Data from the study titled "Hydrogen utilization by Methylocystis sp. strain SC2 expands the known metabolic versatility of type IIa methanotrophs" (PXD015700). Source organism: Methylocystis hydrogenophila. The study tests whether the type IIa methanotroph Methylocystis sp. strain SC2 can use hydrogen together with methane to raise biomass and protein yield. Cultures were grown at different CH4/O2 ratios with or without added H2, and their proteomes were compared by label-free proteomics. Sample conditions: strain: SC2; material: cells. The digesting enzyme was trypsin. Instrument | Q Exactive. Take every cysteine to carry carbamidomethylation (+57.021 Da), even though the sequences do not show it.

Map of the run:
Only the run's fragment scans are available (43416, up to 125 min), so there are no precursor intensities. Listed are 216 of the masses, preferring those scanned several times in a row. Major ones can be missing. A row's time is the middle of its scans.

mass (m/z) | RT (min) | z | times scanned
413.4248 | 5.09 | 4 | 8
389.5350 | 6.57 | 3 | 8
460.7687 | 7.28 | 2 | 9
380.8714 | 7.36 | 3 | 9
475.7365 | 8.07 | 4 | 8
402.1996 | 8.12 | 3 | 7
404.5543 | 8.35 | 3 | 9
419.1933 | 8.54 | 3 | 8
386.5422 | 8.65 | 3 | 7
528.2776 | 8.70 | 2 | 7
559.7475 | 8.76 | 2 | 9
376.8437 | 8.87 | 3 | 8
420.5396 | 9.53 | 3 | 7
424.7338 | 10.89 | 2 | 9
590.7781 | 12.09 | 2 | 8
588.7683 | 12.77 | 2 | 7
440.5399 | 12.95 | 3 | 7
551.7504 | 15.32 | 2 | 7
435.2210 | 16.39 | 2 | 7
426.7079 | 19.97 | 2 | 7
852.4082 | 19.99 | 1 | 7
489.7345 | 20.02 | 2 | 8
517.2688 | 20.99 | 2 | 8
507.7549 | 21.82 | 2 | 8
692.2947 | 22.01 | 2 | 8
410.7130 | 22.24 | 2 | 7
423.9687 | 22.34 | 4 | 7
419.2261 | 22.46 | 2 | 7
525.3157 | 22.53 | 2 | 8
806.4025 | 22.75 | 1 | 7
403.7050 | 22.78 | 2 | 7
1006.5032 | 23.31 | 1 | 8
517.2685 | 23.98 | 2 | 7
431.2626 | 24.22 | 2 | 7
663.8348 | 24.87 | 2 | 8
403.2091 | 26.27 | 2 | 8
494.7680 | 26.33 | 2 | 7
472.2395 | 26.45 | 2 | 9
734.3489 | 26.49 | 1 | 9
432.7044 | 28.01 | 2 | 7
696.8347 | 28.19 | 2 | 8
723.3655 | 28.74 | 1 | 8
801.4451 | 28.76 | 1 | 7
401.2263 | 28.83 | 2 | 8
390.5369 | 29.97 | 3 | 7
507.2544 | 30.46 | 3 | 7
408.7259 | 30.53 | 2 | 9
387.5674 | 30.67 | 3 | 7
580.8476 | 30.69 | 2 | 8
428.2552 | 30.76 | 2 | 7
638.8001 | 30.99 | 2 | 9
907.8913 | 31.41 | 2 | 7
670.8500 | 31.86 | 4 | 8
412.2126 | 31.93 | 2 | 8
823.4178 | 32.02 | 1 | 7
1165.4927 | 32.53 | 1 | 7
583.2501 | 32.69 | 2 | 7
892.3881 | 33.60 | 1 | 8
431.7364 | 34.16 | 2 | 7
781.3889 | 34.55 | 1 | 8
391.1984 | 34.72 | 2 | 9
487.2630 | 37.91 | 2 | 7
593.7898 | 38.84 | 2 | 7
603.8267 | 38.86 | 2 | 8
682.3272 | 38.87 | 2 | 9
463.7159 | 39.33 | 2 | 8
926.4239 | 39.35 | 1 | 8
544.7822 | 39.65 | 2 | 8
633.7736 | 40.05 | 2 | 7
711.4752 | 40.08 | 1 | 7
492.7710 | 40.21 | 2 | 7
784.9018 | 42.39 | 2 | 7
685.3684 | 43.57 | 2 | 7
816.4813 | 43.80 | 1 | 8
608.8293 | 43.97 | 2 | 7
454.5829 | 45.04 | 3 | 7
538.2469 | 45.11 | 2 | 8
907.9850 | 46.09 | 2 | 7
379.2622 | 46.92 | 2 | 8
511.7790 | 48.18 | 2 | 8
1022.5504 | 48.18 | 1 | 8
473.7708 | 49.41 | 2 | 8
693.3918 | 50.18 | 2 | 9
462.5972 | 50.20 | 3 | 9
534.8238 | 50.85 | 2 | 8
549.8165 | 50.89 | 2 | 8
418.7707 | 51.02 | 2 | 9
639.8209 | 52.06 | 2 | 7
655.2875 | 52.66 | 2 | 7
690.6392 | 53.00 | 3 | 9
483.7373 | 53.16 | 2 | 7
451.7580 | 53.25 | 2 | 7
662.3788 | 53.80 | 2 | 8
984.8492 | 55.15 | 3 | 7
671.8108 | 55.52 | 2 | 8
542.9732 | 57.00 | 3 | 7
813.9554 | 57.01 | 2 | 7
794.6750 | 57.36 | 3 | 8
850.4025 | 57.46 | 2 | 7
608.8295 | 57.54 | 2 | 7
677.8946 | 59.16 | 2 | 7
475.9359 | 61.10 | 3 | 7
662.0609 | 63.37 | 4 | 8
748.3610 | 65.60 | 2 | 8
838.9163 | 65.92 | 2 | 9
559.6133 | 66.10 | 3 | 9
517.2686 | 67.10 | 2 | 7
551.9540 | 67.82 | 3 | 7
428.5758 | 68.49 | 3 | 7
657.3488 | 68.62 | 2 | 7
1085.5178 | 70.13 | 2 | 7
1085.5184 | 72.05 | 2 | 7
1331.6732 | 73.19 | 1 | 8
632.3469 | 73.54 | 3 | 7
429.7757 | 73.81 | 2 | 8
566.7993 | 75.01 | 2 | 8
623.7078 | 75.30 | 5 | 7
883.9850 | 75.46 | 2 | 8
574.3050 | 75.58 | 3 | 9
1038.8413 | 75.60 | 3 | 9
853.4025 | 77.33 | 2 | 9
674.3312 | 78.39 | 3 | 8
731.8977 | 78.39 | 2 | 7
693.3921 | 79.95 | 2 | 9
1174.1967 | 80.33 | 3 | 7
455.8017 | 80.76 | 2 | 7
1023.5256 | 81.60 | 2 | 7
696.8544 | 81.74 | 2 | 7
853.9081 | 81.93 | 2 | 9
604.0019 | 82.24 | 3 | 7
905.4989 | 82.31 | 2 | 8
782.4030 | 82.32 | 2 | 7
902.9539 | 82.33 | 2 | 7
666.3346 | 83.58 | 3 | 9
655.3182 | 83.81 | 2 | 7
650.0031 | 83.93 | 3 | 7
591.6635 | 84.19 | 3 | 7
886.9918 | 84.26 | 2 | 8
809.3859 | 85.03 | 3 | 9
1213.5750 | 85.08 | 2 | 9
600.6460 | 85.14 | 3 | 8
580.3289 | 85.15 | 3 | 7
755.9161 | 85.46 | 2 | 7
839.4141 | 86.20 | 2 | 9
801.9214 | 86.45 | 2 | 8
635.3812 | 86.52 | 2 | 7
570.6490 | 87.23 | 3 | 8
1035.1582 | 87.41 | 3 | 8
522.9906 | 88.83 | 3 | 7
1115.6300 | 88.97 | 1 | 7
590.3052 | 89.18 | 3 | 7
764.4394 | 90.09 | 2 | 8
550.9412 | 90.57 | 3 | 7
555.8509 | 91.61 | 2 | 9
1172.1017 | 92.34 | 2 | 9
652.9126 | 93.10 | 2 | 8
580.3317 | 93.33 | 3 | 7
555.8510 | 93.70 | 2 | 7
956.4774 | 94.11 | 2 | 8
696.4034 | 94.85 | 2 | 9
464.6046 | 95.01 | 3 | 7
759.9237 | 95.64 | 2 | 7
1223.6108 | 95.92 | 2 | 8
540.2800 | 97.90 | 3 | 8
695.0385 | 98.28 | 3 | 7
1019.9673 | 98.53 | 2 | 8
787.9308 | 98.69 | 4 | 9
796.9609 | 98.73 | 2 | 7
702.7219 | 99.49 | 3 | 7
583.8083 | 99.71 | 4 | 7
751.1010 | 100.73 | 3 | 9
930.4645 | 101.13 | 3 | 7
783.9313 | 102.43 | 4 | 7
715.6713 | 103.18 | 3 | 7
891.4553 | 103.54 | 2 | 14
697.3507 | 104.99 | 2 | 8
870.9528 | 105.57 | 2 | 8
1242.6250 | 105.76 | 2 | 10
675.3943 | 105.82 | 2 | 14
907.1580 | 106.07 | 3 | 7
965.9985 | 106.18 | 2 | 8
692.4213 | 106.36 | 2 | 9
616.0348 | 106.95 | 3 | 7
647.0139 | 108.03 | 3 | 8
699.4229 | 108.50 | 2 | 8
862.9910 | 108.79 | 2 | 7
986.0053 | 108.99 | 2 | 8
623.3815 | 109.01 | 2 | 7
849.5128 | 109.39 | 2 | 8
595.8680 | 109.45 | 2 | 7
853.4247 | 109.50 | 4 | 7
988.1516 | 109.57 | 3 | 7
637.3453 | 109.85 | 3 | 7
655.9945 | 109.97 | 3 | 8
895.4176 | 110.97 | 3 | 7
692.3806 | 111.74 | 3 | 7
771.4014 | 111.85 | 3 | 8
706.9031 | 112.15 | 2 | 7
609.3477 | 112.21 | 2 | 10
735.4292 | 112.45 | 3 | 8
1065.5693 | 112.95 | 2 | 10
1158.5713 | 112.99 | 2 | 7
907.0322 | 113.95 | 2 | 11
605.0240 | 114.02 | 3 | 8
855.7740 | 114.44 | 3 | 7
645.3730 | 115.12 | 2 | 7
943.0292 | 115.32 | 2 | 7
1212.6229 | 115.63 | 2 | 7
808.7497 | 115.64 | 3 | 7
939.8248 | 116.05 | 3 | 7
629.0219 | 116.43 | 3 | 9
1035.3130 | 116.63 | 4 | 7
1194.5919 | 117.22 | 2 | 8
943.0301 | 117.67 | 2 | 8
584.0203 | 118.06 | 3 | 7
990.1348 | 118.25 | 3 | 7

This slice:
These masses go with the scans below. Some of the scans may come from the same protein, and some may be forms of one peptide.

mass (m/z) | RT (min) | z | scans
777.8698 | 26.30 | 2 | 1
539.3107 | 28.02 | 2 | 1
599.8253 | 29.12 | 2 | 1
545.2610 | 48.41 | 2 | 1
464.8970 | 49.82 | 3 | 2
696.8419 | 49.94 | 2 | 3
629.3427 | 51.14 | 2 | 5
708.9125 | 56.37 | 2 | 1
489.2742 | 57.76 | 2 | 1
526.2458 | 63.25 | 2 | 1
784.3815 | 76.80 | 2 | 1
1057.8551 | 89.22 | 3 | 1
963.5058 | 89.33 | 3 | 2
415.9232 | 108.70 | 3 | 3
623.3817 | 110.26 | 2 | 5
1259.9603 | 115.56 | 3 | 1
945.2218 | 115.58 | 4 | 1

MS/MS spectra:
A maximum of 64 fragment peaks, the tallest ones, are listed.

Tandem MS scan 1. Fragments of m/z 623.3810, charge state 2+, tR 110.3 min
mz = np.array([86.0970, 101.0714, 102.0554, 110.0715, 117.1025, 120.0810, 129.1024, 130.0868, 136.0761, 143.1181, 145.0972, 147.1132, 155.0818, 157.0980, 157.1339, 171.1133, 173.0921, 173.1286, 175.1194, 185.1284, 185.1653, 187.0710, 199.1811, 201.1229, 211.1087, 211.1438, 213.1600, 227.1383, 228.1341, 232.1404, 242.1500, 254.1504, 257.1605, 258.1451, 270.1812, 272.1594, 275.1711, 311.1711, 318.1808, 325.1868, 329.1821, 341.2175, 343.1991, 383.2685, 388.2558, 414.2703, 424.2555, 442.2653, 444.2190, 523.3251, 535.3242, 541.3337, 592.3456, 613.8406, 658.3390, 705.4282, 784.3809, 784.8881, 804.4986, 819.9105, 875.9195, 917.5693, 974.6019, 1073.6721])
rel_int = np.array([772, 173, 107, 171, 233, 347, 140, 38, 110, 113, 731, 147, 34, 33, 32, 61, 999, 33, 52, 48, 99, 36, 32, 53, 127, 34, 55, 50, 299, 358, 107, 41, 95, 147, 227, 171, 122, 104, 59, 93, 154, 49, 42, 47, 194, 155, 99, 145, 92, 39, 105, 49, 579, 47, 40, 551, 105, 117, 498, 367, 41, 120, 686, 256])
Peak annotations: 86.0970 -> imm. L/I; 101.0714 -> imm. Q; 120.0810 -> imm. F; 129.1024 -> y1-H2O+; 130.0868 -> y1-NH3+; 143.1181 -> internal AV-CO; 145.0972 -> a2+; 147.1132 -> y1+; 155.0818 -> b2-H2O+; 157.0980 -> internal VG; 171.1133 -> internal AV; 173.0921 -> b2+; 185.1653 -> internal LV-CO; 213.1600 -> internal LV; 228.1341 -> internal AVG; 242.1500 -> internal LQ; 254.1504 -> b3-H2O+; 257.1605 -> y2-H2O+; 258.1451 -> y2-NH3+; 270.1812 -> internal VGL; 272.1594 -> b3+; 275.1711 -> y2+; 311.1711 -> b4-H2O+; 318.1808 -> internal LGF; 329.1821 -> b4+; 341.2175 -> internal AVGL; 383.2685 -> internal GLVL; 388.2558 -> y3+; 414.2703 -> a5+; 424.2555 -> b5-H2O+; 442.2653 -> b5+; 523.3251 -> b6-H2O+; 535.3242 -> y4+; 541.3337 -> b6+; 592.3456 -> y5+; 705.4282 -> y6+; 804.4986 -> y7+; 974.6019 -> y9+; 1073.6721 -> y10+
Leading candidate: TAVGLVLGFLQK (firm)
From: DUF2267 domain-containing protein (F7D13_16285, A0ABX6EMB4, Methylocystis rosea)

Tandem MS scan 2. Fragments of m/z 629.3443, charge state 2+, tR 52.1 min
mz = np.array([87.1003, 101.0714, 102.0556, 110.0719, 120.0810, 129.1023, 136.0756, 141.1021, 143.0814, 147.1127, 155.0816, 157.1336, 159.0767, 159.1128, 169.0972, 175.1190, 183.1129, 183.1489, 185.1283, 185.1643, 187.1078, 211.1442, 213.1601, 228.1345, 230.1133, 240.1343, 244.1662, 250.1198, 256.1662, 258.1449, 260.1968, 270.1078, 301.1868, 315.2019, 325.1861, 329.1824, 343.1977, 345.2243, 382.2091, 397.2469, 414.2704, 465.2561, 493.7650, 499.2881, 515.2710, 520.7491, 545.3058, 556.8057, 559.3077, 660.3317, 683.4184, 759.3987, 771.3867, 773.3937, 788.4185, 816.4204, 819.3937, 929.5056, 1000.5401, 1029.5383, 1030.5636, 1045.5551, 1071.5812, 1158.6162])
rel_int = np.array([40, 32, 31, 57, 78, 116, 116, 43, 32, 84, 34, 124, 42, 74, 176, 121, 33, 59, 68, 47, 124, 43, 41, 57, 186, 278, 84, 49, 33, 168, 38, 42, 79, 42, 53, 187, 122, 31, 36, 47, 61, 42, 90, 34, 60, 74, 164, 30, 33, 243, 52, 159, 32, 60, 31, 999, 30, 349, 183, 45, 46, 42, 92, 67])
Peak annotations: 102.0556 -> imm. E; 143.0814 -> internal AA; 157.1336 -> internal AL-CO; 159.0767 -> internal SA; 159.1128 -> a2+; 169.0972 -> b2-H2O+; 175.1190 -> y1+; 185.1283 -> internal AL; 187.1078 -> b2+; 230.1133 -> internal SAA; 240.1343 -> b3-H2O+; 256.1662 -> internal AAL; 258.1449 -> b3+; 301.1868 -> a4+; 329.1824 -> b4+; 343.1977 -> internal SAAL; 345.2243 -> y3+; 465.2561 -> y9++; 499.2881 -> b6+; 545.3058 -> y5+; 660.3317 -> y6+; 759.3987 -> y7+; 816.4204 -> y8+; 929.5056 -> y9+; 1000.5401 -> y10+; 1071.5812 -> y11+; 1158.6162 -> y12+
Leading candidate: VSAALGVDAEVAR (firm)
From: DUF2267 domain-containing protein (F7D13_16285, A0ABX6EMB4, Methylocystis rosea)

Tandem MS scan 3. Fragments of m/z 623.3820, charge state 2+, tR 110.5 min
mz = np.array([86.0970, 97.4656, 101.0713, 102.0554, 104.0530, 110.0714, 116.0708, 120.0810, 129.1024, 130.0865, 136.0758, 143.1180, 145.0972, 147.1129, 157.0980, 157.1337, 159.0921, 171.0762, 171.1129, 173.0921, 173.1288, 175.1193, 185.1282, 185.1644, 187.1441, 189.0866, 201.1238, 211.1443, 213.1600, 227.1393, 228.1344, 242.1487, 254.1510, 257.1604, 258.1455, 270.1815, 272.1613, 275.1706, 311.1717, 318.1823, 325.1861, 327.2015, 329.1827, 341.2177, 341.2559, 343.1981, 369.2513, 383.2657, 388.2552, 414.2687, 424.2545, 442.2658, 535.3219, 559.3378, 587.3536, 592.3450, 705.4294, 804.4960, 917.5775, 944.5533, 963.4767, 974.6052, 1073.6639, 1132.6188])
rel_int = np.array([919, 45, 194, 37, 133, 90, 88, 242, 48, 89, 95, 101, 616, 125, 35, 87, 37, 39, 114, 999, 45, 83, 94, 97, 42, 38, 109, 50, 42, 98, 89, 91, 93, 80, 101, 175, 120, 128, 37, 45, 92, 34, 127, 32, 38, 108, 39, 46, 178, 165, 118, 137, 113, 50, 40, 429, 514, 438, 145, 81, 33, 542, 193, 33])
Same precursor as scan 1 and at about the same time. Shared peaks include scan 1's y2+, y3+, y4+, y5+, y6+, y7+, y9+ and y10+.
Peak annotations: 86.0970 -> imm. L/I; 101.0713 -> imm. Q; 120.0810 -> imm. F; 129.1024 -> y1-H2O+; 130.0865 -> y1-NH3+; 143.1180 -> internal AV-CO; 145.0972 -> a2+; 147.1129 -> y1+; 157.0980 -> internal VG; 171.1129 -> internal AV; 173.0921 -> b2+; 185.1644 -> internal LV-CO; 213.1600 -> internal LV; 228.1344 -> internal AVG; 242.1487 -> internal LQ; 254.1510 -> b3-H2O+; 257.1604 -> y2-H2O+; 258.1455 -> y2-NH3+; 270.1815 -> internal VGL; 272.1613 -> b3+; 275.1706 -> y2+; 311.1717 -> b4-H2O+; 318.1823 -> internal LGF; 329.1827 -> b4+; 341.2177 -> internal AVGL; 369.2513 -> internal VGLV; 383.2657 -> internal GLVL; 388.2552 -> y3+; 414.2687 -> a5+; 424.2545 -> b5-H2O+; 442.2658 -> b5+; 535.3219 -> y4+; 592.3450 -> y5+; 705.4294 -> y6+; 804.4960 -> y7+; 917.5775 -> y8+; 974.6052 -> y9+; 1073.6639 -> y10+
Leading candidate: TAVGLVLGFLQK (firm)
From: DUF2267 domain-containing protein (F7D13_16285, A0ABX6EMB4, Methylocystis rosea)

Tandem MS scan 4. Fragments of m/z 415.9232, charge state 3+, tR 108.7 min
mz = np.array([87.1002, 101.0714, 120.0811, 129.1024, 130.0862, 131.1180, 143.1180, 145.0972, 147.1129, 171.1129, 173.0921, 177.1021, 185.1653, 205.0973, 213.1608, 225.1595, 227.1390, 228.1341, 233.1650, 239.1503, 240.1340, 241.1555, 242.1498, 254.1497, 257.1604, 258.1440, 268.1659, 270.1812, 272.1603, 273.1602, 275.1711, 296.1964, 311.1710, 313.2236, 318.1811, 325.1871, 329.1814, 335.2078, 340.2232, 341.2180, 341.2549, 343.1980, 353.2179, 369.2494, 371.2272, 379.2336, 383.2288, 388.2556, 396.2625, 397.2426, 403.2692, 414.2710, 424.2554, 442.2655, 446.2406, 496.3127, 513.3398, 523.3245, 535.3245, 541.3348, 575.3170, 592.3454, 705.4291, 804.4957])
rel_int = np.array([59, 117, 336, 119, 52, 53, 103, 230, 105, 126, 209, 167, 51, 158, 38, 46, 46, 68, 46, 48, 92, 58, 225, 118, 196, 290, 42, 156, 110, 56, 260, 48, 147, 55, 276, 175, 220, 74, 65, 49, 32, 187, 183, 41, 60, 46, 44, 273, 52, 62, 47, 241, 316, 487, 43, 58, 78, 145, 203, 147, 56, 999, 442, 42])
The same neutral mass as scan 1, in a different charge state, but 2 min earlier. The peaks in common include that scan's b6+, y1+, y2+, y3+, y4+, y5+, y6+ and y7+.
Peak annotations: 101.0714 -> imm. Q; 120.0811 -> imm. F; 129.1024 -> y1-H2O+; 130.0862 -> y1-NH3+; 143.1180 -> internal AV-CO; 145.0972 -> a2+; 147.1129 -> y1+; 171.1129 -> internal AV; 173.0921 -> b2+; 177.1021 -> internal GF-CO; 185.1653 -> internal LV-CO; 205.0973 -> internal GF; 213.1608 -> internal LV; 228.1341 -> internal AVG; 242.1498 -> internal LQ; 254.1497 -> b3-H2O+; 257.1604 -> y2-H2O+; 258.1440 -> y2-NH3+; 268.1659 -> y4++; 270.1812 -> internal VGL; 272.1603 -> b3+; 275.1711 -> y2+; 311.1710 -> b4-H2O+; 318.1811 -> internal LGF; 329.1814 -> b4+; 341.2180 -> internal AVGL; 353.2179 -> y6++; 369.2494 -> internal VGLV; 371.2272 -> y3-NH3+; 388.2556 -> y3+; 414.2710 -> a5+; 424.2554 -> b5-H2O+; 442.2655 -> b5+; 446.2406 -> internal GFLQ; 513.3398 -> a6+; 523.3245 -> b6-H2O+; 535.3245 -> y4+; 541.3348 -> b6+; 575.3170 -> y5-NH3+; 592.3454 -> y5+; 705.4291 -> y6+; 804.4957 -> y7+
Leading candidate: TAVGLVLGFLQK (firm)
From: DUF2267 domain-containing protein (F7D13_16285, A0ABX6EMB4, Methylocystis rosea)

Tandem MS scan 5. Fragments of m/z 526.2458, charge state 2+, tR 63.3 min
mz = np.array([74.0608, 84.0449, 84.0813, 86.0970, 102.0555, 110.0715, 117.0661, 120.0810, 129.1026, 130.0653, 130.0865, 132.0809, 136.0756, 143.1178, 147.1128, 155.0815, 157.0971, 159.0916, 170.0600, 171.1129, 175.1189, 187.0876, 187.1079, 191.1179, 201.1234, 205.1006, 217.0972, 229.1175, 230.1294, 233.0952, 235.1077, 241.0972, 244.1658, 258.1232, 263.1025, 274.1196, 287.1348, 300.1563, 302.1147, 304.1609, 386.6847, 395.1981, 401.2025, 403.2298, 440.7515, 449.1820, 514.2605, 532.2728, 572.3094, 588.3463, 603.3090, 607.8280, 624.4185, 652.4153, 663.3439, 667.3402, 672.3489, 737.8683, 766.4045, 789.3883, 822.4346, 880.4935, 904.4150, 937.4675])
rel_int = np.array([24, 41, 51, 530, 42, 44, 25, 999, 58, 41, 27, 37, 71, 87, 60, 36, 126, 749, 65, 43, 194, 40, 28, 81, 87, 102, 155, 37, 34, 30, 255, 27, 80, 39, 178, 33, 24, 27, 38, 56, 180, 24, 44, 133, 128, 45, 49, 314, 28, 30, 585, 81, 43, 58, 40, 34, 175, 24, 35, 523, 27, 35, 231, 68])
Peak annotations: 84.0449 -> imm. E-H2O; 102.0555 -> imm. E; 120.0810 -> imm. F; 159.0916 -> imm. W; 175.1189 -> y1+; 201.1234 -> internal EV-CO; 229.1175 -> internal EV; 235.1077 -> a2+; 258.1232 -> y4-NH3++; 263.1025 -> b2+; 274.1196 -> internal DW-CO; 287.1348 -> y2-NH3+; 300.1563 -> internal AEV; 302.1147 -> internal DW; 304.1609 -> y2+; 386.6847 -> y6-NH3++; 395.1981 -> y6++; 403.2298 -> y3+; 449.1820 -> b3+; 514.2605 -> y4-H2O+; 532.2728 -> y4+; 603.3090 -> y5+; 789.3883 -> y6+; 904.4150 -> y7+
Leading candidate: FDWAEVER (firm)
From: Chorismate synthase (aroC, A0A3G8M6P7, Methylocystis rosea)

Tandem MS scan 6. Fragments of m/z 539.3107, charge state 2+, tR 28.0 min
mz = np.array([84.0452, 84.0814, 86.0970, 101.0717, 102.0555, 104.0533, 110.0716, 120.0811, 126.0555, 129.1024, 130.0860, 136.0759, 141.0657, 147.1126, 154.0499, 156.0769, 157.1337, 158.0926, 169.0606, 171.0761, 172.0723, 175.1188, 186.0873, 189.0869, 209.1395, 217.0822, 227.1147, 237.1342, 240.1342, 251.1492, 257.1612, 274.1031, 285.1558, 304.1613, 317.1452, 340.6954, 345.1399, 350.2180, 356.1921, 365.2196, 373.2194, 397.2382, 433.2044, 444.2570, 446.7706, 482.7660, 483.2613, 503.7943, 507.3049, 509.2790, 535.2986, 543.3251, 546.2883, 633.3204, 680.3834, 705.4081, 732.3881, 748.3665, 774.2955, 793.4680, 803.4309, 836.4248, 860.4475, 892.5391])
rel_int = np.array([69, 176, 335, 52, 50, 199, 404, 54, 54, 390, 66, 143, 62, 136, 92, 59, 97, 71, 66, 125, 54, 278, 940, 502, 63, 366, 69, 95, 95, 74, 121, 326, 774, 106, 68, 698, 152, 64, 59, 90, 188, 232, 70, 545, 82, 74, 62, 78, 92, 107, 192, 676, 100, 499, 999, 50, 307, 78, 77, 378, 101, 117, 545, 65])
Peak annotations: 86.0970 -> imm. L/I; 110.0716 -> imm. H; 158.0926 -> a2+; 169.0606 -> b2-NH3+; 175.1188 -> y1+; 186.0873 -> b2+; 209.1395 -> internal HV-CO; 237.1342 -> internal HV; 251.1492 -> internal IH; 257.1612 -> a3+; 285.1558 -> b3+; 340.6954 -> y6++; 350.2180 -> internal VIH; 356.1921 -> y3-NH3+; 373.2194 -> y3+; 397.2382 -> y7++; 444.2570 -> y4+; 446.7706 -> y8++; 503.7943 -> y9++; 507.3049 -> a5+; 535.2986 -> b5+; 543.3251 -> y5+; 680.3834 -> y6+; 705.4081 -> b7+; 793.4680 -> y7+; 892.5391 -> y8+
Leading candidate: ANVIHVAPTR (firm)
From: ABC transporter substrate-binding protein (F7D13_14920, A0ABX6EKA5, Methylocystis rosea)
Probable second peptide in the scan: SEGAVSIEER [z=2] - 217.0822 -> b2+; 274.1031 -> b3+; 304.1613 -> y2+; 345.1399 -> b4+; 433.2044 -> y3+; 546.2883 -> y4+; 633.3204 -> y5+; 732.3881 -> y6+; 803.4309 -> y7+; 860.4475 -> y8+

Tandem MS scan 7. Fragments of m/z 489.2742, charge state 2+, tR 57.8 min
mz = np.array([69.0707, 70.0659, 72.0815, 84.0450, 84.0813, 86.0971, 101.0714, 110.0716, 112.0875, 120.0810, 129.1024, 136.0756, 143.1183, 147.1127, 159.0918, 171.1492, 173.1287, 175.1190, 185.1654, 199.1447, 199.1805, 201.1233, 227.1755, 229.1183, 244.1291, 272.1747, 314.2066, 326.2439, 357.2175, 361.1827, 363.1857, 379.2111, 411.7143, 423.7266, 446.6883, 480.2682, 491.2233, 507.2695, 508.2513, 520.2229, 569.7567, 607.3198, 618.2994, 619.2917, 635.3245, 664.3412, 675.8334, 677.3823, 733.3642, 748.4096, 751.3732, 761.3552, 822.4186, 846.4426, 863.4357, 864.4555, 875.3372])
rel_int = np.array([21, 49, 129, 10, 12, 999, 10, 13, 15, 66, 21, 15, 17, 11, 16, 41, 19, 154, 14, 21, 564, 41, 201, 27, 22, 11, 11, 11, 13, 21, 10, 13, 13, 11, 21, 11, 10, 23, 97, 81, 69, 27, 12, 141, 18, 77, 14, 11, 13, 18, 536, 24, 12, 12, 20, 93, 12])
Peak annotations: 72.0815 -> imm. V; 86.0971 -> imm. L/I; 112.0875 -> imm. R-NH3; 120.0810 -> imm. F; 173.1287 -> internal LS-CO; 175.1190 -> y1+; 199.1805 -> a2+; 201.1233 -> internal LS; 227.1755 -> b2+; 244.1291 -> internal SGV; 314.2066 -> b3+; 361.1827 -> y3+; 423.7266 -> y8-H2O++; 480.2682 -> parent-H2O++; 491.2233 -> y4-NH3+; 508.2513 -> y4+; 607.3198 -> y5+; 664.3412 -> y6+; 733.3642 -> y7-H2O+; 751.3732 -> y7+; 846.4426 -> y8-H2O+; 864.4555 -> y8+
Leading candidate: ILSGVFADR (firm)
From: Chorismate synthase (aroC, A0A3G8M6P7, Methylocystis rosea)

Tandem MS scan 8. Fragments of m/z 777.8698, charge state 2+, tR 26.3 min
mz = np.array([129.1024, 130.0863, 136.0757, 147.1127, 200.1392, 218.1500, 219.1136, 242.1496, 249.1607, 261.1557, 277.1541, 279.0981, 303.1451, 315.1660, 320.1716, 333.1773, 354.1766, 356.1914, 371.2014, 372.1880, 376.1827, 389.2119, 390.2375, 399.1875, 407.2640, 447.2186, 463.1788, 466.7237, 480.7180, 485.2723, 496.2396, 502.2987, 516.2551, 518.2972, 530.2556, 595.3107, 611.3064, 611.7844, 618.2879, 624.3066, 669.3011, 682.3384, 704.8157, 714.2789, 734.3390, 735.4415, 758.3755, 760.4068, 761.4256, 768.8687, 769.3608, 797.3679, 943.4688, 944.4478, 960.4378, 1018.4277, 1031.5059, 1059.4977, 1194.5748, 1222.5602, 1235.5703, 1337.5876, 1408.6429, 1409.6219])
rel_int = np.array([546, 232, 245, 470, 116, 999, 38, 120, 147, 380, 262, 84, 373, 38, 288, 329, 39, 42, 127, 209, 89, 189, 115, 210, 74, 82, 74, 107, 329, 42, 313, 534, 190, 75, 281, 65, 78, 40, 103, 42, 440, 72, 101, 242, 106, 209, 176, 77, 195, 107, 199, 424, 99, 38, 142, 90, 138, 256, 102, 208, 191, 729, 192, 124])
Peak annotations: 129.1024 -> y1-H2O+; 130.0863 -> y1-NH3+; 136.0757 -> imm. Y; 147.1127 -> y1+; 200.1392 -> y2-H2O+; 218.1500 -> y2+; 279.0981 -> internal DY; 303.1451 -> b2-NH3+; 315.1660 -> y3-H2O+; 320.1716 -> b2+; 333.1773 -> y3+; 399.1875 -> b7++; 480.7180 -> b8++; 496.2396 -> y4+; 530.2556 -> b9++; 595.3107 -> y5+; 611.3064 -> b5+; 611.7844 -> b10++; 618.2879 -> y11++; 669.3011 -> b11++; 682.3384 -> b6+; 704.8157 -> b12++; 758.3755 -> y6+; 768.8687 -> parent-H2O++; 769.3608 -> parent-NH3++; 797.3679 -> b7+; 944.4478 -> y8+; 960.4378 -> b8+; 1031.5059 -> a9+; 1059.4977 -> b9+; 1194.5748 -> a10+; 1222.5602 -> b10+; 1235.5703 -> y11+; 1337.5876 -> b11+; 1408.6429 -> b12+
Leading candidate: YRPGHADYVYDAK (firm)
From: Chorismate synthase (aroC, A0A3G8M6P7, Methylocystis rosea)

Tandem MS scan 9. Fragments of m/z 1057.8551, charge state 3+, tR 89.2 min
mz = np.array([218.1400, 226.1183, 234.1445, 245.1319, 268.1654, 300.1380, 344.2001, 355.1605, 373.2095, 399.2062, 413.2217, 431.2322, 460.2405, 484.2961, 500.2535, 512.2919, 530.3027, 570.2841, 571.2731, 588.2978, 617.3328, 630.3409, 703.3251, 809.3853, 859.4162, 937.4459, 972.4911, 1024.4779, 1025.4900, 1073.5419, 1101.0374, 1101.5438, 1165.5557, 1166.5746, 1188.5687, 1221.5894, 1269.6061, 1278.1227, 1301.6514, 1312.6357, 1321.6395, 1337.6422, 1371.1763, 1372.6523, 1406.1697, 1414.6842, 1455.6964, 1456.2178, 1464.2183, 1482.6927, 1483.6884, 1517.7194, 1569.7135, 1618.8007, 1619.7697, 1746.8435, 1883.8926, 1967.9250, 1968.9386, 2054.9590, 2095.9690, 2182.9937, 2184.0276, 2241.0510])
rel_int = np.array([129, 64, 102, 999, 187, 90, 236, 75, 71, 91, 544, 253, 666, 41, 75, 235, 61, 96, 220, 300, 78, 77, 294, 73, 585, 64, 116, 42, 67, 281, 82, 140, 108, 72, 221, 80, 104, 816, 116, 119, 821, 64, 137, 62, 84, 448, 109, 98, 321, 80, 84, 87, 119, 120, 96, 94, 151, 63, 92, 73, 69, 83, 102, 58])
Peak annotations: 226.1183 -> internal PQ; 234.1445 -> y2+; 245.1319 -> b2+; 344.2001 -> b3+; 355.1605 -> internal PQE; 373.2095 -> internal VSVS; 413.2217 -> b4-H2O+; 431.2322 -> b4+; 460.2405 -> y4+; 512.2919 -> b5-H2O+; 530.3027 -> b5+; 570.2841 -> y5-H2O+; 571.2731 -> y5-NH3+; 588.2978 -> y5+; 617.3328 -> b6+; 703.3251 -> y6+; 859.4162 -> y8+; 972.4911 -> y9+; 1073.5419 -> y10+; 1101.0374 -> y20++; 1101.5438 -> y20++ iso1; 1165.5557 -> y21++; 1188.5687 -> y11+; 1269.6061 -> y23-NH3++; 1278.1227 -> y23++; 1301.6514 -> y12+; 1312.6357 -> y24-H2O++; 1321.6395 -> y24++; 1371.1763 -> y25++; 1406.1697 -> y26-NH3++; 1414.6842 -> y26++; 1455.6964 -> y27-NH3++; 1464.2183 -> y27++; 1517.7194 -> y14+; 1618.8007 -> y15+; 1746.8435 -> y16+; 1883.8926 -> y17+; 2184.0276 -> y20-NH3+
Leading candidate: MIVSVSPQEGFLHQTSELDTLGVDQPESK (firm)
From: ABC transporter substrate-binding protein (F7D13_14920, A0ABX6EKA5, Methylocystis rosea)

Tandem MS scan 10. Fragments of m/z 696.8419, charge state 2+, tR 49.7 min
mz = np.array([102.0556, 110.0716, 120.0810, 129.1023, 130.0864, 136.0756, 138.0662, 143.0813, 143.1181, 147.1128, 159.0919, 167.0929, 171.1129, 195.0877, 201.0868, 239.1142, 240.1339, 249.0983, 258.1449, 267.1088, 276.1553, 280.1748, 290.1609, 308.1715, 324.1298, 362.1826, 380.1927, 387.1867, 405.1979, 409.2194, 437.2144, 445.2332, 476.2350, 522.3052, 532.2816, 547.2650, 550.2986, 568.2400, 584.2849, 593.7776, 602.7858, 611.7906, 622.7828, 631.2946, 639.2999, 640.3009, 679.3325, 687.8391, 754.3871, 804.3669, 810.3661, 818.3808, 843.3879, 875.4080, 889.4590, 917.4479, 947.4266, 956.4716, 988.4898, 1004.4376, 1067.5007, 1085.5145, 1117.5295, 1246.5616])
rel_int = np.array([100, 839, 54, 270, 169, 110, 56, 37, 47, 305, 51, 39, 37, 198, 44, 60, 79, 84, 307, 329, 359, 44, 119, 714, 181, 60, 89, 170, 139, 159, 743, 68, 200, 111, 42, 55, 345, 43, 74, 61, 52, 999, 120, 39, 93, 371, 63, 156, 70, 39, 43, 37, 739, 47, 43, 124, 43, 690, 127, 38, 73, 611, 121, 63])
Peak annotations: 102.0556 -> imm. E; 110.0716 -> imm. H; 120.0810 -> imm. F; 129.1023 -> y1-H2O+; 130.0864 -> y1-NH3+; 136.0756 -> imm. Y; 143.1181 -> a2+; 147.1128 -> y1+; 167.0929 -> internal GH-CO; 171.1129 -> b2+; 195.0877 -> internal GH; 201.0868 -> internal AE; 239.1142 -> internal HE-CO; 249.0983 -> internal HE-H2O; 258.1449 -> y2-H2O+; 267.1088 -> internal HE; 276.1553 -> y2+; 280.1748 -> a3+; 290.1609 -> b3-H2O+; 308.1715 -> b3+; 324.1298 -> internal GHE; 362.1826 -> internal HEI-H2O; 380.1927 -> internal HEI; 387.1867 -> y3-H2O+; 405.1979 -> y3+; 409.2194 -> a4+; 437.2144 -> b4+; 476.2350 -> y4+; 522.3052 -> a5+; 550.2986 -> b5+; 602.7858 -> y10-H2O++; 611.7906 -> y10++; 631.2946 -> y11-H2O++; 639.2999 -> y5+; 640.3009 -> y11++; 687.8391 -> parent-H2O++; 754.3871 -> b7+; 843.3879 -> y7+; 889.4590 -> a8+; 917.4479 -> b8+; 956.4716 -> y8+; 988.4898 -> b9+; 1067.5007 -> y9-H2O+; 1085.5145 -> y9+; 1117.5295 -> b10+
Leading candidate: LGHEIFGYAEEK (firm)
From: DUF2267 domain-containing protein (F7D13_16285, A0ABX6EMB4, Methylocystis rosea)

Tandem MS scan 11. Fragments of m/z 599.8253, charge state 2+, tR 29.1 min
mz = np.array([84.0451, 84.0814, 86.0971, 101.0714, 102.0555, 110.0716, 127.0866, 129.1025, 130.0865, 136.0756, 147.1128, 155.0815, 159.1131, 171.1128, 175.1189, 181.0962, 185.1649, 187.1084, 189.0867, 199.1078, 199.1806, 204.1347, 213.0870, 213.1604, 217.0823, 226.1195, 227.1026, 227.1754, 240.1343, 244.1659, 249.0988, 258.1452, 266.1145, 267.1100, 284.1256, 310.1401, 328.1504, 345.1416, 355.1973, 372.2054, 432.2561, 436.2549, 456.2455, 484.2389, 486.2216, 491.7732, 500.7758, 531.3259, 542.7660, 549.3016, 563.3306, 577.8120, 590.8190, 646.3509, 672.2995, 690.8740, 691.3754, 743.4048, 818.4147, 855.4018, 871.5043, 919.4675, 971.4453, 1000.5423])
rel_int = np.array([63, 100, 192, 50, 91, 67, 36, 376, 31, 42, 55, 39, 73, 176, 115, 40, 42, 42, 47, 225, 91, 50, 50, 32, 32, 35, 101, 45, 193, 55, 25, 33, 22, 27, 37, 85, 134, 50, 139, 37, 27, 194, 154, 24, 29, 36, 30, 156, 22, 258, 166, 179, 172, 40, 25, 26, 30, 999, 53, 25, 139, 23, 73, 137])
Peak annotations: 84.0451 -> imm. E-H2O; 84.0814 -> imm. K-NH3; 86.0971 -> imm. L/I; 102.0555 -> imm. E; 159.1131 -> internal VS-CO; 171.1128 -> a2+; 175.1189 -> y1+; 181.0962 -> b2-H2O+; 187.1084 -> internal VS; 199.1078 -> b2+; 213.0870 -> internal PD; 227.1026 -> internal PE; 240.1343 -> internal EK-H2O; 258.1452 -> internal EK; 310.1401 -> b3-H2O+; 328.1504 -> b3+; 355.1973 -> internal PEK; 372.2054 -> y7++; 432.2561 -> y4+; 436.2549 -> y8++; 456.2455 -> b4+; 491.7732 -> y9-H2O++; 500.7758 -> y9++; 531.3259 -> y5+; 549.3016 -> y10++; 590.8190 -> parent-H2O++; 646.3509 -> y6+; 743.4048 -> y7+; 871.5043 -> y8+; 1000.5423 -> y9+
Leading candidate: TPEKPDVSGLR (firm)
From: Transporter substrate-binding domain-containing protein (F7D13_14805, A0ABX6ELF6, Methylocystis rosea)

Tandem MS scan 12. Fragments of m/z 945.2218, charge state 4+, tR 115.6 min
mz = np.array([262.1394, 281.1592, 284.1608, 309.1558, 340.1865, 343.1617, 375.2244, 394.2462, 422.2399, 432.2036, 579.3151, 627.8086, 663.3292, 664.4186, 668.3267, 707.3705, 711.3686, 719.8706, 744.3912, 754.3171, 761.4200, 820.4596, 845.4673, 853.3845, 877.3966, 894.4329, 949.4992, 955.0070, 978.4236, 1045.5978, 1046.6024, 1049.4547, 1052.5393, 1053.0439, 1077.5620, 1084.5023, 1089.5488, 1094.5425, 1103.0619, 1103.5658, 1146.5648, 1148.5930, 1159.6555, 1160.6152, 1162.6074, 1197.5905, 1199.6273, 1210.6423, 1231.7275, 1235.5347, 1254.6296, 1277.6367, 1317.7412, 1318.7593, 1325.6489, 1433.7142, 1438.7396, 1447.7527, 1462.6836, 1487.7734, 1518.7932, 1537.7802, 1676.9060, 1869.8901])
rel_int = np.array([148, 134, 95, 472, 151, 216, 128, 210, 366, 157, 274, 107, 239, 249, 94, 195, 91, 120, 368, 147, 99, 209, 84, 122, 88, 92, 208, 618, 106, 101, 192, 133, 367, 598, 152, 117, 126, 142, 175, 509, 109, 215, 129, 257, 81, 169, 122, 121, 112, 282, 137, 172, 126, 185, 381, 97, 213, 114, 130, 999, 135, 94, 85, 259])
Peak annotations: 262.1394 -> y2+; 281.1592 -> y5-H2O++; 284.1608 -> b3-H2O+; 309.1558 -> internal PPN; 340.1865 -> internal PLE; 375.2244 -> y3+; 422.2399 -> internal PPNI; 579.3151 -> y5+; 627.8086 -> b13++; 663.3292 -> b14++; 668.3267 -> internal PLEAQE; 707.3705 -> y6+; 719.8706 -> b15++; 744.3912 -> y13++; 820.4596 -> y7+; 949.4992 -> y8+; 955.0070 -> y17++; 1077.5620 -> y9+; 1084.5023 -> b11+; 1148.5930 -> y10+; 1197.5905 -> b12+; 1277.6367 -> y11+; 1325.6489 -> b14+; 1438.7396 -> b15+; 1487.7734 -> y13+; 1869.8901 -> b19+
Leading candidate: VTTFGESHGPALGAIVDGCPPNIPLEAQEIQGFLDK (good)
From: Chorismate synthase (aroC, A0A3G8M6P7, Methylocystis rosea)

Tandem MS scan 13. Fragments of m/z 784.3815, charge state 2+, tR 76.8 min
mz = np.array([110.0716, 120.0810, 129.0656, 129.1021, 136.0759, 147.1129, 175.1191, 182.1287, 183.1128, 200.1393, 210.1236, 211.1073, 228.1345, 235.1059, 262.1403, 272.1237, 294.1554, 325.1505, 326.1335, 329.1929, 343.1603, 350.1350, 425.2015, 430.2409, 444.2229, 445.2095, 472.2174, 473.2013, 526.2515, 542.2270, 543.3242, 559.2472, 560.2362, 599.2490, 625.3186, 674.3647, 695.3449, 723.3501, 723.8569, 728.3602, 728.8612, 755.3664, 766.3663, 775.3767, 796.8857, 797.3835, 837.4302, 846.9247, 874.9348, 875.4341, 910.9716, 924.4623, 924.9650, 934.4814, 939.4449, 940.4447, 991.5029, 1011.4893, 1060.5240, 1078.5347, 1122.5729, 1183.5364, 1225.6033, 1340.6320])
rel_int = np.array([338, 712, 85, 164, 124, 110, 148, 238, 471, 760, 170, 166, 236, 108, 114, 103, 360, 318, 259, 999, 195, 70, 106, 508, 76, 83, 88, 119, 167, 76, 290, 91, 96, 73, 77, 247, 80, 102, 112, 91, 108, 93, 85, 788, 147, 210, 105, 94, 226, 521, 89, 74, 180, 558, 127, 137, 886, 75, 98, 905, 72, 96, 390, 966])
Peak annotations: 120.0810 -> imm. F; 136.0759 -> imm. Y; 175.1191 -> y1+; 200.1393 -> a2+; 210.1236 -> b2-H2O+; 211.1073 -> b2-NH3+; 228.1345 -> b2+; 235.1059 -> internal FS; 325.1505 -> b3-H2O+; 326.1335 -> b3-NH3+; 329.1929 -> y3+; 343.1603 -> b3+; 350.1350 -> internal DFS; 430.2409 -> y4+; 472.2174 -> b4-H2O+; 473.2013 -> b4-NH3+; 543.3242 -> y5+; 559.2472 -> b5-H2O+; 560.2362 -> b5-NH3+; 674.3647 -> y6+; 775.3767 -> parent-H2O++; 837.4302 -> y7+; 934.4814 -> y8+; 991.5029 -> y9+; 1060.5240 -> y10-H2O+; 1078.5347 -> y10+; 1225.6033 -> y11+; 1340.6320 -> y12+
Leading candidate: QVDFSGPYMLTPGR (firm)
From: Transporter substrate-binding domain-containing protein (F7D13_14805, A0ABX6ELF6, Methylocystis rosea)

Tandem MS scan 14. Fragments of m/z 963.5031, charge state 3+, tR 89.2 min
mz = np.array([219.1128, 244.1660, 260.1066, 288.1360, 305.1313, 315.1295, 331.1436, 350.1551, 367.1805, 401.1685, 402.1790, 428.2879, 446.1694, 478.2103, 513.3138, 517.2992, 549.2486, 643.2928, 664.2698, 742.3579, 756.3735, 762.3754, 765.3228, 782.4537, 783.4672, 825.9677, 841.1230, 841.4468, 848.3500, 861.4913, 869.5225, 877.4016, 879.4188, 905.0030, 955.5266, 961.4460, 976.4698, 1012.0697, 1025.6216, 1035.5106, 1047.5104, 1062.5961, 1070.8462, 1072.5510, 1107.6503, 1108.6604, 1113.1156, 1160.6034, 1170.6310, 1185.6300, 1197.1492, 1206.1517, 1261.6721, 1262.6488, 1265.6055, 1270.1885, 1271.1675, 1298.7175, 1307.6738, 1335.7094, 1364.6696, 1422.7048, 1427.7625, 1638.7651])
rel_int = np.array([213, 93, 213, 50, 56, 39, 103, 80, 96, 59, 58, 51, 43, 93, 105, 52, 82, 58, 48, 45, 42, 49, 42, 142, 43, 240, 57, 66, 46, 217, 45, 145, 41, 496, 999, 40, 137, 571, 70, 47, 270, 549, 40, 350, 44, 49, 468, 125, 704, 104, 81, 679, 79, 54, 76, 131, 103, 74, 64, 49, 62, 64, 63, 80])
Peak annotations: 219.1128 -> b2+; 260.1066 -> internal MQ; 315.1295 -> internal QAD; 331.1436 -> internal AMQ; 350.1551 -> b3+; 402.1790 -> internal AMQA; 446.1694 -> internal MQAD; 478.2103 -> b4+; 513.3138 -> y10++; 549.2486 -> b5+; 664.2698 -> b6+; 765.3228 -> b7+; 782.4537 -> y16++; 825.9677 -> y17++; 861.4913 -> y18++; 869.5225 -> y9+; 905.0030 -> y19++; 955.5266 -> y20++; 961.4460 -> b9-H2O+; 1012.0697 -> y21++; 1025.6216 -> y10+; 1062.5961 -> y22++; 1113.1156 -> y23++; 1170.6310 -> y24++; 1197.1492 -> y25-H2O++; 1206.1517 -> y25++; 1261.6721 -> y26-NH3++; 1270.1885 -> y26++; 1335.7094 -> y27++
Leading candidate: FAMQADTTLTSASPAALADRPIAVVAGSR (firm)
From: a variant or close relative of Transporter substrate-binding domain-containing protein (F7D13_14805, A0ABX6ELF6, Methylocystis rosea)

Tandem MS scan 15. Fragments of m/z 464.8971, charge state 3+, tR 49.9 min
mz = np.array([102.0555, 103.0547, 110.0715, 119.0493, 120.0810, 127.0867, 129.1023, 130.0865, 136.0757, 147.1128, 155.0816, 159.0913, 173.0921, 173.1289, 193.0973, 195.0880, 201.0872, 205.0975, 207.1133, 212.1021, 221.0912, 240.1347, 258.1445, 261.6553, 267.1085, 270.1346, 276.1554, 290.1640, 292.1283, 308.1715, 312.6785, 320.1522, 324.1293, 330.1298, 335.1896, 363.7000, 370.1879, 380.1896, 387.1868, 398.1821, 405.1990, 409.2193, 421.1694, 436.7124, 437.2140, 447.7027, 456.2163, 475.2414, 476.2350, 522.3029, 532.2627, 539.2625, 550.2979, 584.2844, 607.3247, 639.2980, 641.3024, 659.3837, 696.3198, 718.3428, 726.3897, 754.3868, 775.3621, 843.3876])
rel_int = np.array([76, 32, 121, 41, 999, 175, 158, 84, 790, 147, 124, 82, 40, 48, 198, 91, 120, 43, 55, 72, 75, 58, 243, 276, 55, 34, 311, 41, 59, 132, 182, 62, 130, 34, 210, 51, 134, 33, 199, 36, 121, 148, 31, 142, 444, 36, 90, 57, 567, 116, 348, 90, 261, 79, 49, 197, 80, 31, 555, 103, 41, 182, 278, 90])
Same neutral mass as scan 10, in a different charge state and at about the same time. Shared peaks include scan 10's b5+, b7+, y1+, y2+, y3+, y4+, y5+ and y7+.
Peak annotations: 102.0555 -> imm. E; 110.0715 -> imm. H; 120.0810 -> imm. F; 129.1023 -> y1-H2O+; 130.0865 -> y1-NH3+; 136.0757 -> imm. Y; 147.1128 -> y1+; 173.0921 -> internal AE-CO; 193.0973 -> internal GY-CO; 195.0880 -> internal GH; 201.0872 -> internal AE; 205.0975 -> internal FG; 221.0912 -> internal GY; 258.1445 -> y2-H2O+; 267.1085 -> internal HE; 276.1554 -> y2+; 290.1640 -> b3-H2O+; 292.1283 -> internal GYA; 308.1715 -> b3+; 320.1522 -> y5++; 324.1293 -> internal GHE; 330.1298 -> internal AEE; 380.1896 -> internal HEI; 387.1868 -> y3-H2O+; 405.1990 -> y3+; 409.2193 -> a4+; 421.1694 -> internal GYAE; 437.2140 -> b4+; 476.2350 -> y4+; 522.3029 -> a5+; 550.2979 -> b5+; 639.2980 -> y5+; 696.3198 -> y6+; 726.3897 -> a7+; 754.3868 -> b7+; 843.3876 -> y7+
Leading candidate: LGHEIFGYAEEK (firm)
From: DUF2267 domain-containing protein (F7D13_16285, A0ABX6EMB4, Methylocystis rosea)
Probable second peptide in the scan: GPGWGGGWR [z=2] - 155.0816 -> b2+; 212.1021 -> b3+; 398.1821 -> b4+; 475.2414 -> y4+; 532.2627 -> y5+; 718.3428 -> y6+; 775.3621 -> y7+

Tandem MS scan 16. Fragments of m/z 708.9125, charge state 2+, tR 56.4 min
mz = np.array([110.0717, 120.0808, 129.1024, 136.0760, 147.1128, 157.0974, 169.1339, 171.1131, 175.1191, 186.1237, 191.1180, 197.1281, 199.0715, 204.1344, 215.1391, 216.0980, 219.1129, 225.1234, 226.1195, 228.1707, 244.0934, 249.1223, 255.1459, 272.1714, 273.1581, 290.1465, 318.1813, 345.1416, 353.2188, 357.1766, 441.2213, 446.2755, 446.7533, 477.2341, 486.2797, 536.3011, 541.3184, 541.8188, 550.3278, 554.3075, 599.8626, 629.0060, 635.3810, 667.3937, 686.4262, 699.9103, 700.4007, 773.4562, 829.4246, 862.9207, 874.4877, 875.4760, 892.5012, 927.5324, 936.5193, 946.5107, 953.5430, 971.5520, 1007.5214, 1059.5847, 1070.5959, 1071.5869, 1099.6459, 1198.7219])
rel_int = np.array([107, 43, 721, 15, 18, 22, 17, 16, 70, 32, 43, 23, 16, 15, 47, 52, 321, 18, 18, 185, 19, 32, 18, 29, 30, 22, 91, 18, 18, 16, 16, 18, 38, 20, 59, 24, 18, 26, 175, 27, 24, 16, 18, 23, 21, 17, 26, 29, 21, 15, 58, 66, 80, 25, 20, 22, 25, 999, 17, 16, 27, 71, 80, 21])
Peak annotations: 120.0808 -> imm. F; 171.1131 -> internal AV; 175.1191 -> y1+; 191.1180 -> a2+; 197.1281 -> internal LT-H2O; 215.1391 -> internal LT; 219.1129 -> b2+; 228.1707 -> internal VK; 255.1459 -> y2-NH3+; 272.1714 -> y2+; 318.1813 -> b3+; 446.2755 -> b4+; 486.2797 -> y9++; 541.3184 -> y10-H2O++; 541.8188 -> y10-NH3++; 550.3278 -> y10++; 599.8626 -> y11++; 635.3810 -> y12++; 686.4262 -> y6+; 699.9103 -> parent-H2O++; 700.4007 -> parent-NH3++; 773.4562 -> y7+; 953.5430 -> y9-H2O+; 971.5520 -> y9+; 1099.6459 -> y10+; 1198.7219 -> y11+
Leading candidate: FAVKPTSSILTPR (firm)
From: Chorismate synthase (aroC, A0A3G8M6P7, Methylocystis rosea)

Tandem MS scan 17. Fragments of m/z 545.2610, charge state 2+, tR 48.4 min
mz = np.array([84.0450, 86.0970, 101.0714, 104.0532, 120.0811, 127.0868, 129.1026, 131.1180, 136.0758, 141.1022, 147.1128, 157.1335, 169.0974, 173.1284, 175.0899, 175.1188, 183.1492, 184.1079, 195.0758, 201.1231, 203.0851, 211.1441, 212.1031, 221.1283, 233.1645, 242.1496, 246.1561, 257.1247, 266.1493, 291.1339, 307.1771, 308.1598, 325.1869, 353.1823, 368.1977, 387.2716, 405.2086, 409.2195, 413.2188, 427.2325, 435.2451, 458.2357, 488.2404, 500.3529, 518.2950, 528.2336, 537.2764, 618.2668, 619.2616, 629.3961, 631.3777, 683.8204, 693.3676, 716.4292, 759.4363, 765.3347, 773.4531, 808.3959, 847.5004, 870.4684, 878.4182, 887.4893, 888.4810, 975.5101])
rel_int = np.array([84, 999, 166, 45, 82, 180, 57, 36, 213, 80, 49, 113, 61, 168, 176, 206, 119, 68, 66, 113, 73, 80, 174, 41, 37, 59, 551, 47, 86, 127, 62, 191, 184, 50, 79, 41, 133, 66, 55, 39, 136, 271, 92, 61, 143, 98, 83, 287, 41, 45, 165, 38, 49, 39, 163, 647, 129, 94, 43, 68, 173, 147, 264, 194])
Peak annotations: 86.0970 -> imm. L/I; 120.0811 -> imm. F; 175.1188 -> y1+; 183.1492 -> internal PL-CO; 184.1079 -> a2+; 195.0758 -> b2-NH3+; 211.1441 -> internal PL; 212.1031 -> b2+; 246.1561 -> y2+; 307.1771 -> b3-H2O+; 308.1598 -> b3-NH3+; 325.1869 -> b3+; 458.2357 -> y4+; 488.2404 -> y8++; 618.2668 -> y5+; 765.3347 -> y6+; 878.4182 -> y7+
Leading candidate: NPLFCPDAR (firm)
From: Chorismate synthase (aroC, A0A3G8M6P7, Methylocystis rosea)
Probable second peptide in the scan: AMQQLLTER [z=2] - 203.0851 -> b2+; 405.2086 -> y3+; 518.2950 -> y4+; 631.3777 -> y5+; 759.4363 -> y6+; 887.4893 -> y7+

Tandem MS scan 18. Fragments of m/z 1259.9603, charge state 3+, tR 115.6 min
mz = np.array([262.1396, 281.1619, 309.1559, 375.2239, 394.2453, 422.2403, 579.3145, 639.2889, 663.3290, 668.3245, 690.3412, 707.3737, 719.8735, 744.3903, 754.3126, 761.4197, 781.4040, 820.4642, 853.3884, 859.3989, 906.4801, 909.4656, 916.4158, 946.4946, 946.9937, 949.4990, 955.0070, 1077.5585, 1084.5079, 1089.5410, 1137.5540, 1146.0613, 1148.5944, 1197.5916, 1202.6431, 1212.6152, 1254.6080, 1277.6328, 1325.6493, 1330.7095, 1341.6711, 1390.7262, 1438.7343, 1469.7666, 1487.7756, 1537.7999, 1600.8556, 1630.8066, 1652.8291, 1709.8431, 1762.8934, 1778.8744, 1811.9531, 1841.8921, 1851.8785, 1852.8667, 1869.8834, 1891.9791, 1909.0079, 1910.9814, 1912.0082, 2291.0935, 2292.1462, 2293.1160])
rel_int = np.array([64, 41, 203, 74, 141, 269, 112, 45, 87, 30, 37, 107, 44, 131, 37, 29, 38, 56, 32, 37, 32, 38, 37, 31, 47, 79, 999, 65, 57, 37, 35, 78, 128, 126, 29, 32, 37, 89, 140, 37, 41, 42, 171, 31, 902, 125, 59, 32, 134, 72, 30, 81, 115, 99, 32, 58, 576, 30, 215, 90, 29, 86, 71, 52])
Same neutral mass as scan 12, in a different charge state and at about the same time. Shared peaks include that scan's y7+, y8+, y9+, y10+, y11+, y13+, y13++ and y17++.
Peak annotations: 262.1396 -> y2+; 309.1559 -> internal PPN; 375.2239 -> y3+; 422.2403 -> internal PPNI; 579.3145 -> y5+; 663.3290 -> b14++; 668.3245 -> internal PLEAQE; 690.3412 -> y6-NH3+; 707.3737 -> y6+; 719.8735 -> b15++; 744.3903 -> y13++; 820.4642 -> y7+; 859.3989 -> b8+; 906.4801 -> y16++; 916.4158 -> b9+; 946.4946 -> y17-NH3++; 946.9937 -> y17-NH3++ iso1; 949.4990 -> y8+; 955.0070 -> y17++; 1077.5585 -> y9+; 1084.5079 -> b11+; 1137.5540 -> b23-NH3++; 1146.0613 -> b23++; 1148.5944 -> y10+; 1197.5916 -> b12+; 1254.6080 -> b13+; 1277.6328 -> y11+; 1325.6493 -> b14+; 1390.7262 -> y12+; 1438.7343 -> b15+; 1469.7666 -> y13-H2O+; 1487.7756 -> y13+; 1537.7999 -> b16+; 1600.8556 -> y14+; 1652.8291 -> b17+; 1709.8431 -> b18+; 1811.9531 -> y16+; 1841.8921 -> a19+; 1851.8785 -> b19-H2O+; 1852.8667 -> b19-H2O+ iso1; 1869.8834 -> b19+; 1891.9791 -> y17-NH3+; 1909.0079 -> y17+
Leading candidate: VTTFGESHGPALGAIVDGCPPNIPLEAQEIQGFLDK (firm)
From: Chorismate synthase (aroC, A0A3G8M6P7, Methylocystis rosea)

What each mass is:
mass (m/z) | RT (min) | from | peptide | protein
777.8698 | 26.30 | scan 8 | YRPGHADYVYDAK | aroC
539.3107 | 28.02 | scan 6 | ANVIHVAPTR | ABC transporter substrate-binding protein (A0ABX6EKA5)
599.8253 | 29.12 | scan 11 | TPEKPDVSGLR | Transporter substrate-binding domain-containing protein (A0ABX6ELF6)
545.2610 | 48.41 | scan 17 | NPLFCPDAR | aroC
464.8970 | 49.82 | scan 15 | LGHEIFGYAEEK | DUF2267 domain-containing protein (A0ABX6EMB4)
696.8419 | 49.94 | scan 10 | LGHEIFGYAEEK | DUF2267 domain-containing protein (A0ABX6EMB4)
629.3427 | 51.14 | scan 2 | VSAALGVDAEVAR | DUF2267 domain-containing protein (A0ABX6EMB4)
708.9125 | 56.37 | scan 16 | FAVKPTSSILTPR | aroC
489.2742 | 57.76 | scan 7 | ILSGVFADR | aroC
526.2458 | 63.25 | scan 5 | FDWAEVER | aroC
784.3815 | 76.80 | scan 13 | QVDFSGPYMLTPGR | Transporter substrate-binding domain-containing protein (A0ABX6ELF6)
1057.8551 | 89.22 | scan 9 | MIVSVSPQEGFLHQTSELDTLGVDQPESK | ABC transporter substrate-binding protein (A0ABX6EKA5)
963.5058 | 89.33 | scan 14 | FAMQADTTLTSASPAALADRPIAVVAGSR | a variant or close relative of Transporter substrate-binding domain-containing protein (A0ABX6ELF6)
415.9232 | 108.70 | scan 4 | TAVGLVLGFLQK | DUF2267 domain-containing protein (A0ABX6EMB4)
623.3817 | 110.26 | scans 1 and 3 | TAVGLVLGFLQK | DUF2267 domain-containing protein (A0ABX6EMB4)
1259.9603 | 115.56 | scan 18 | VTTFGESHGPALGAIVDGCPPNIPLEAQEIQGFLDK | aroC
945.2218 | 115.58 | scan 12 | VTTFGESHGPALGAIVDGCPPNIPLEAQEIQGFLDK | aroC

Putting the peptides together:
- Scans 1, 2, 3, 4, 10 and 15: 3 peptides of DUF2267 domain-containing protein (F7D13_16285, A0ABX6EMB4, Methylocystis rosea). These scans cover residues 8-32 and 96-107 of its 127 residues.
- Scans 5, 7, 8, 12, 16, 17 and 18: 6 peptides of Chorismate synthase (aroC, A0A3G8M6P7, Methylocystis rosea). These scans cover residues 12-47, 67-75, 107-119, 172-188 and 298-310 of its 360 residues.
- Scans 6 and 9: 2 peptides of ABC transporter substrate-binding protein (F7D13_14920, A0ABX6EKA5, Methylocystis rosea). These scans cover residues 139-148 and 360-388 of its 392 residues.
- Scans 11, 13 and 14: 3 peptides of Transporter substrate-binding domain-containing protein (F7D13_14805, A0ABX6ELF6, Methylocystis rosea) or of its close relatives.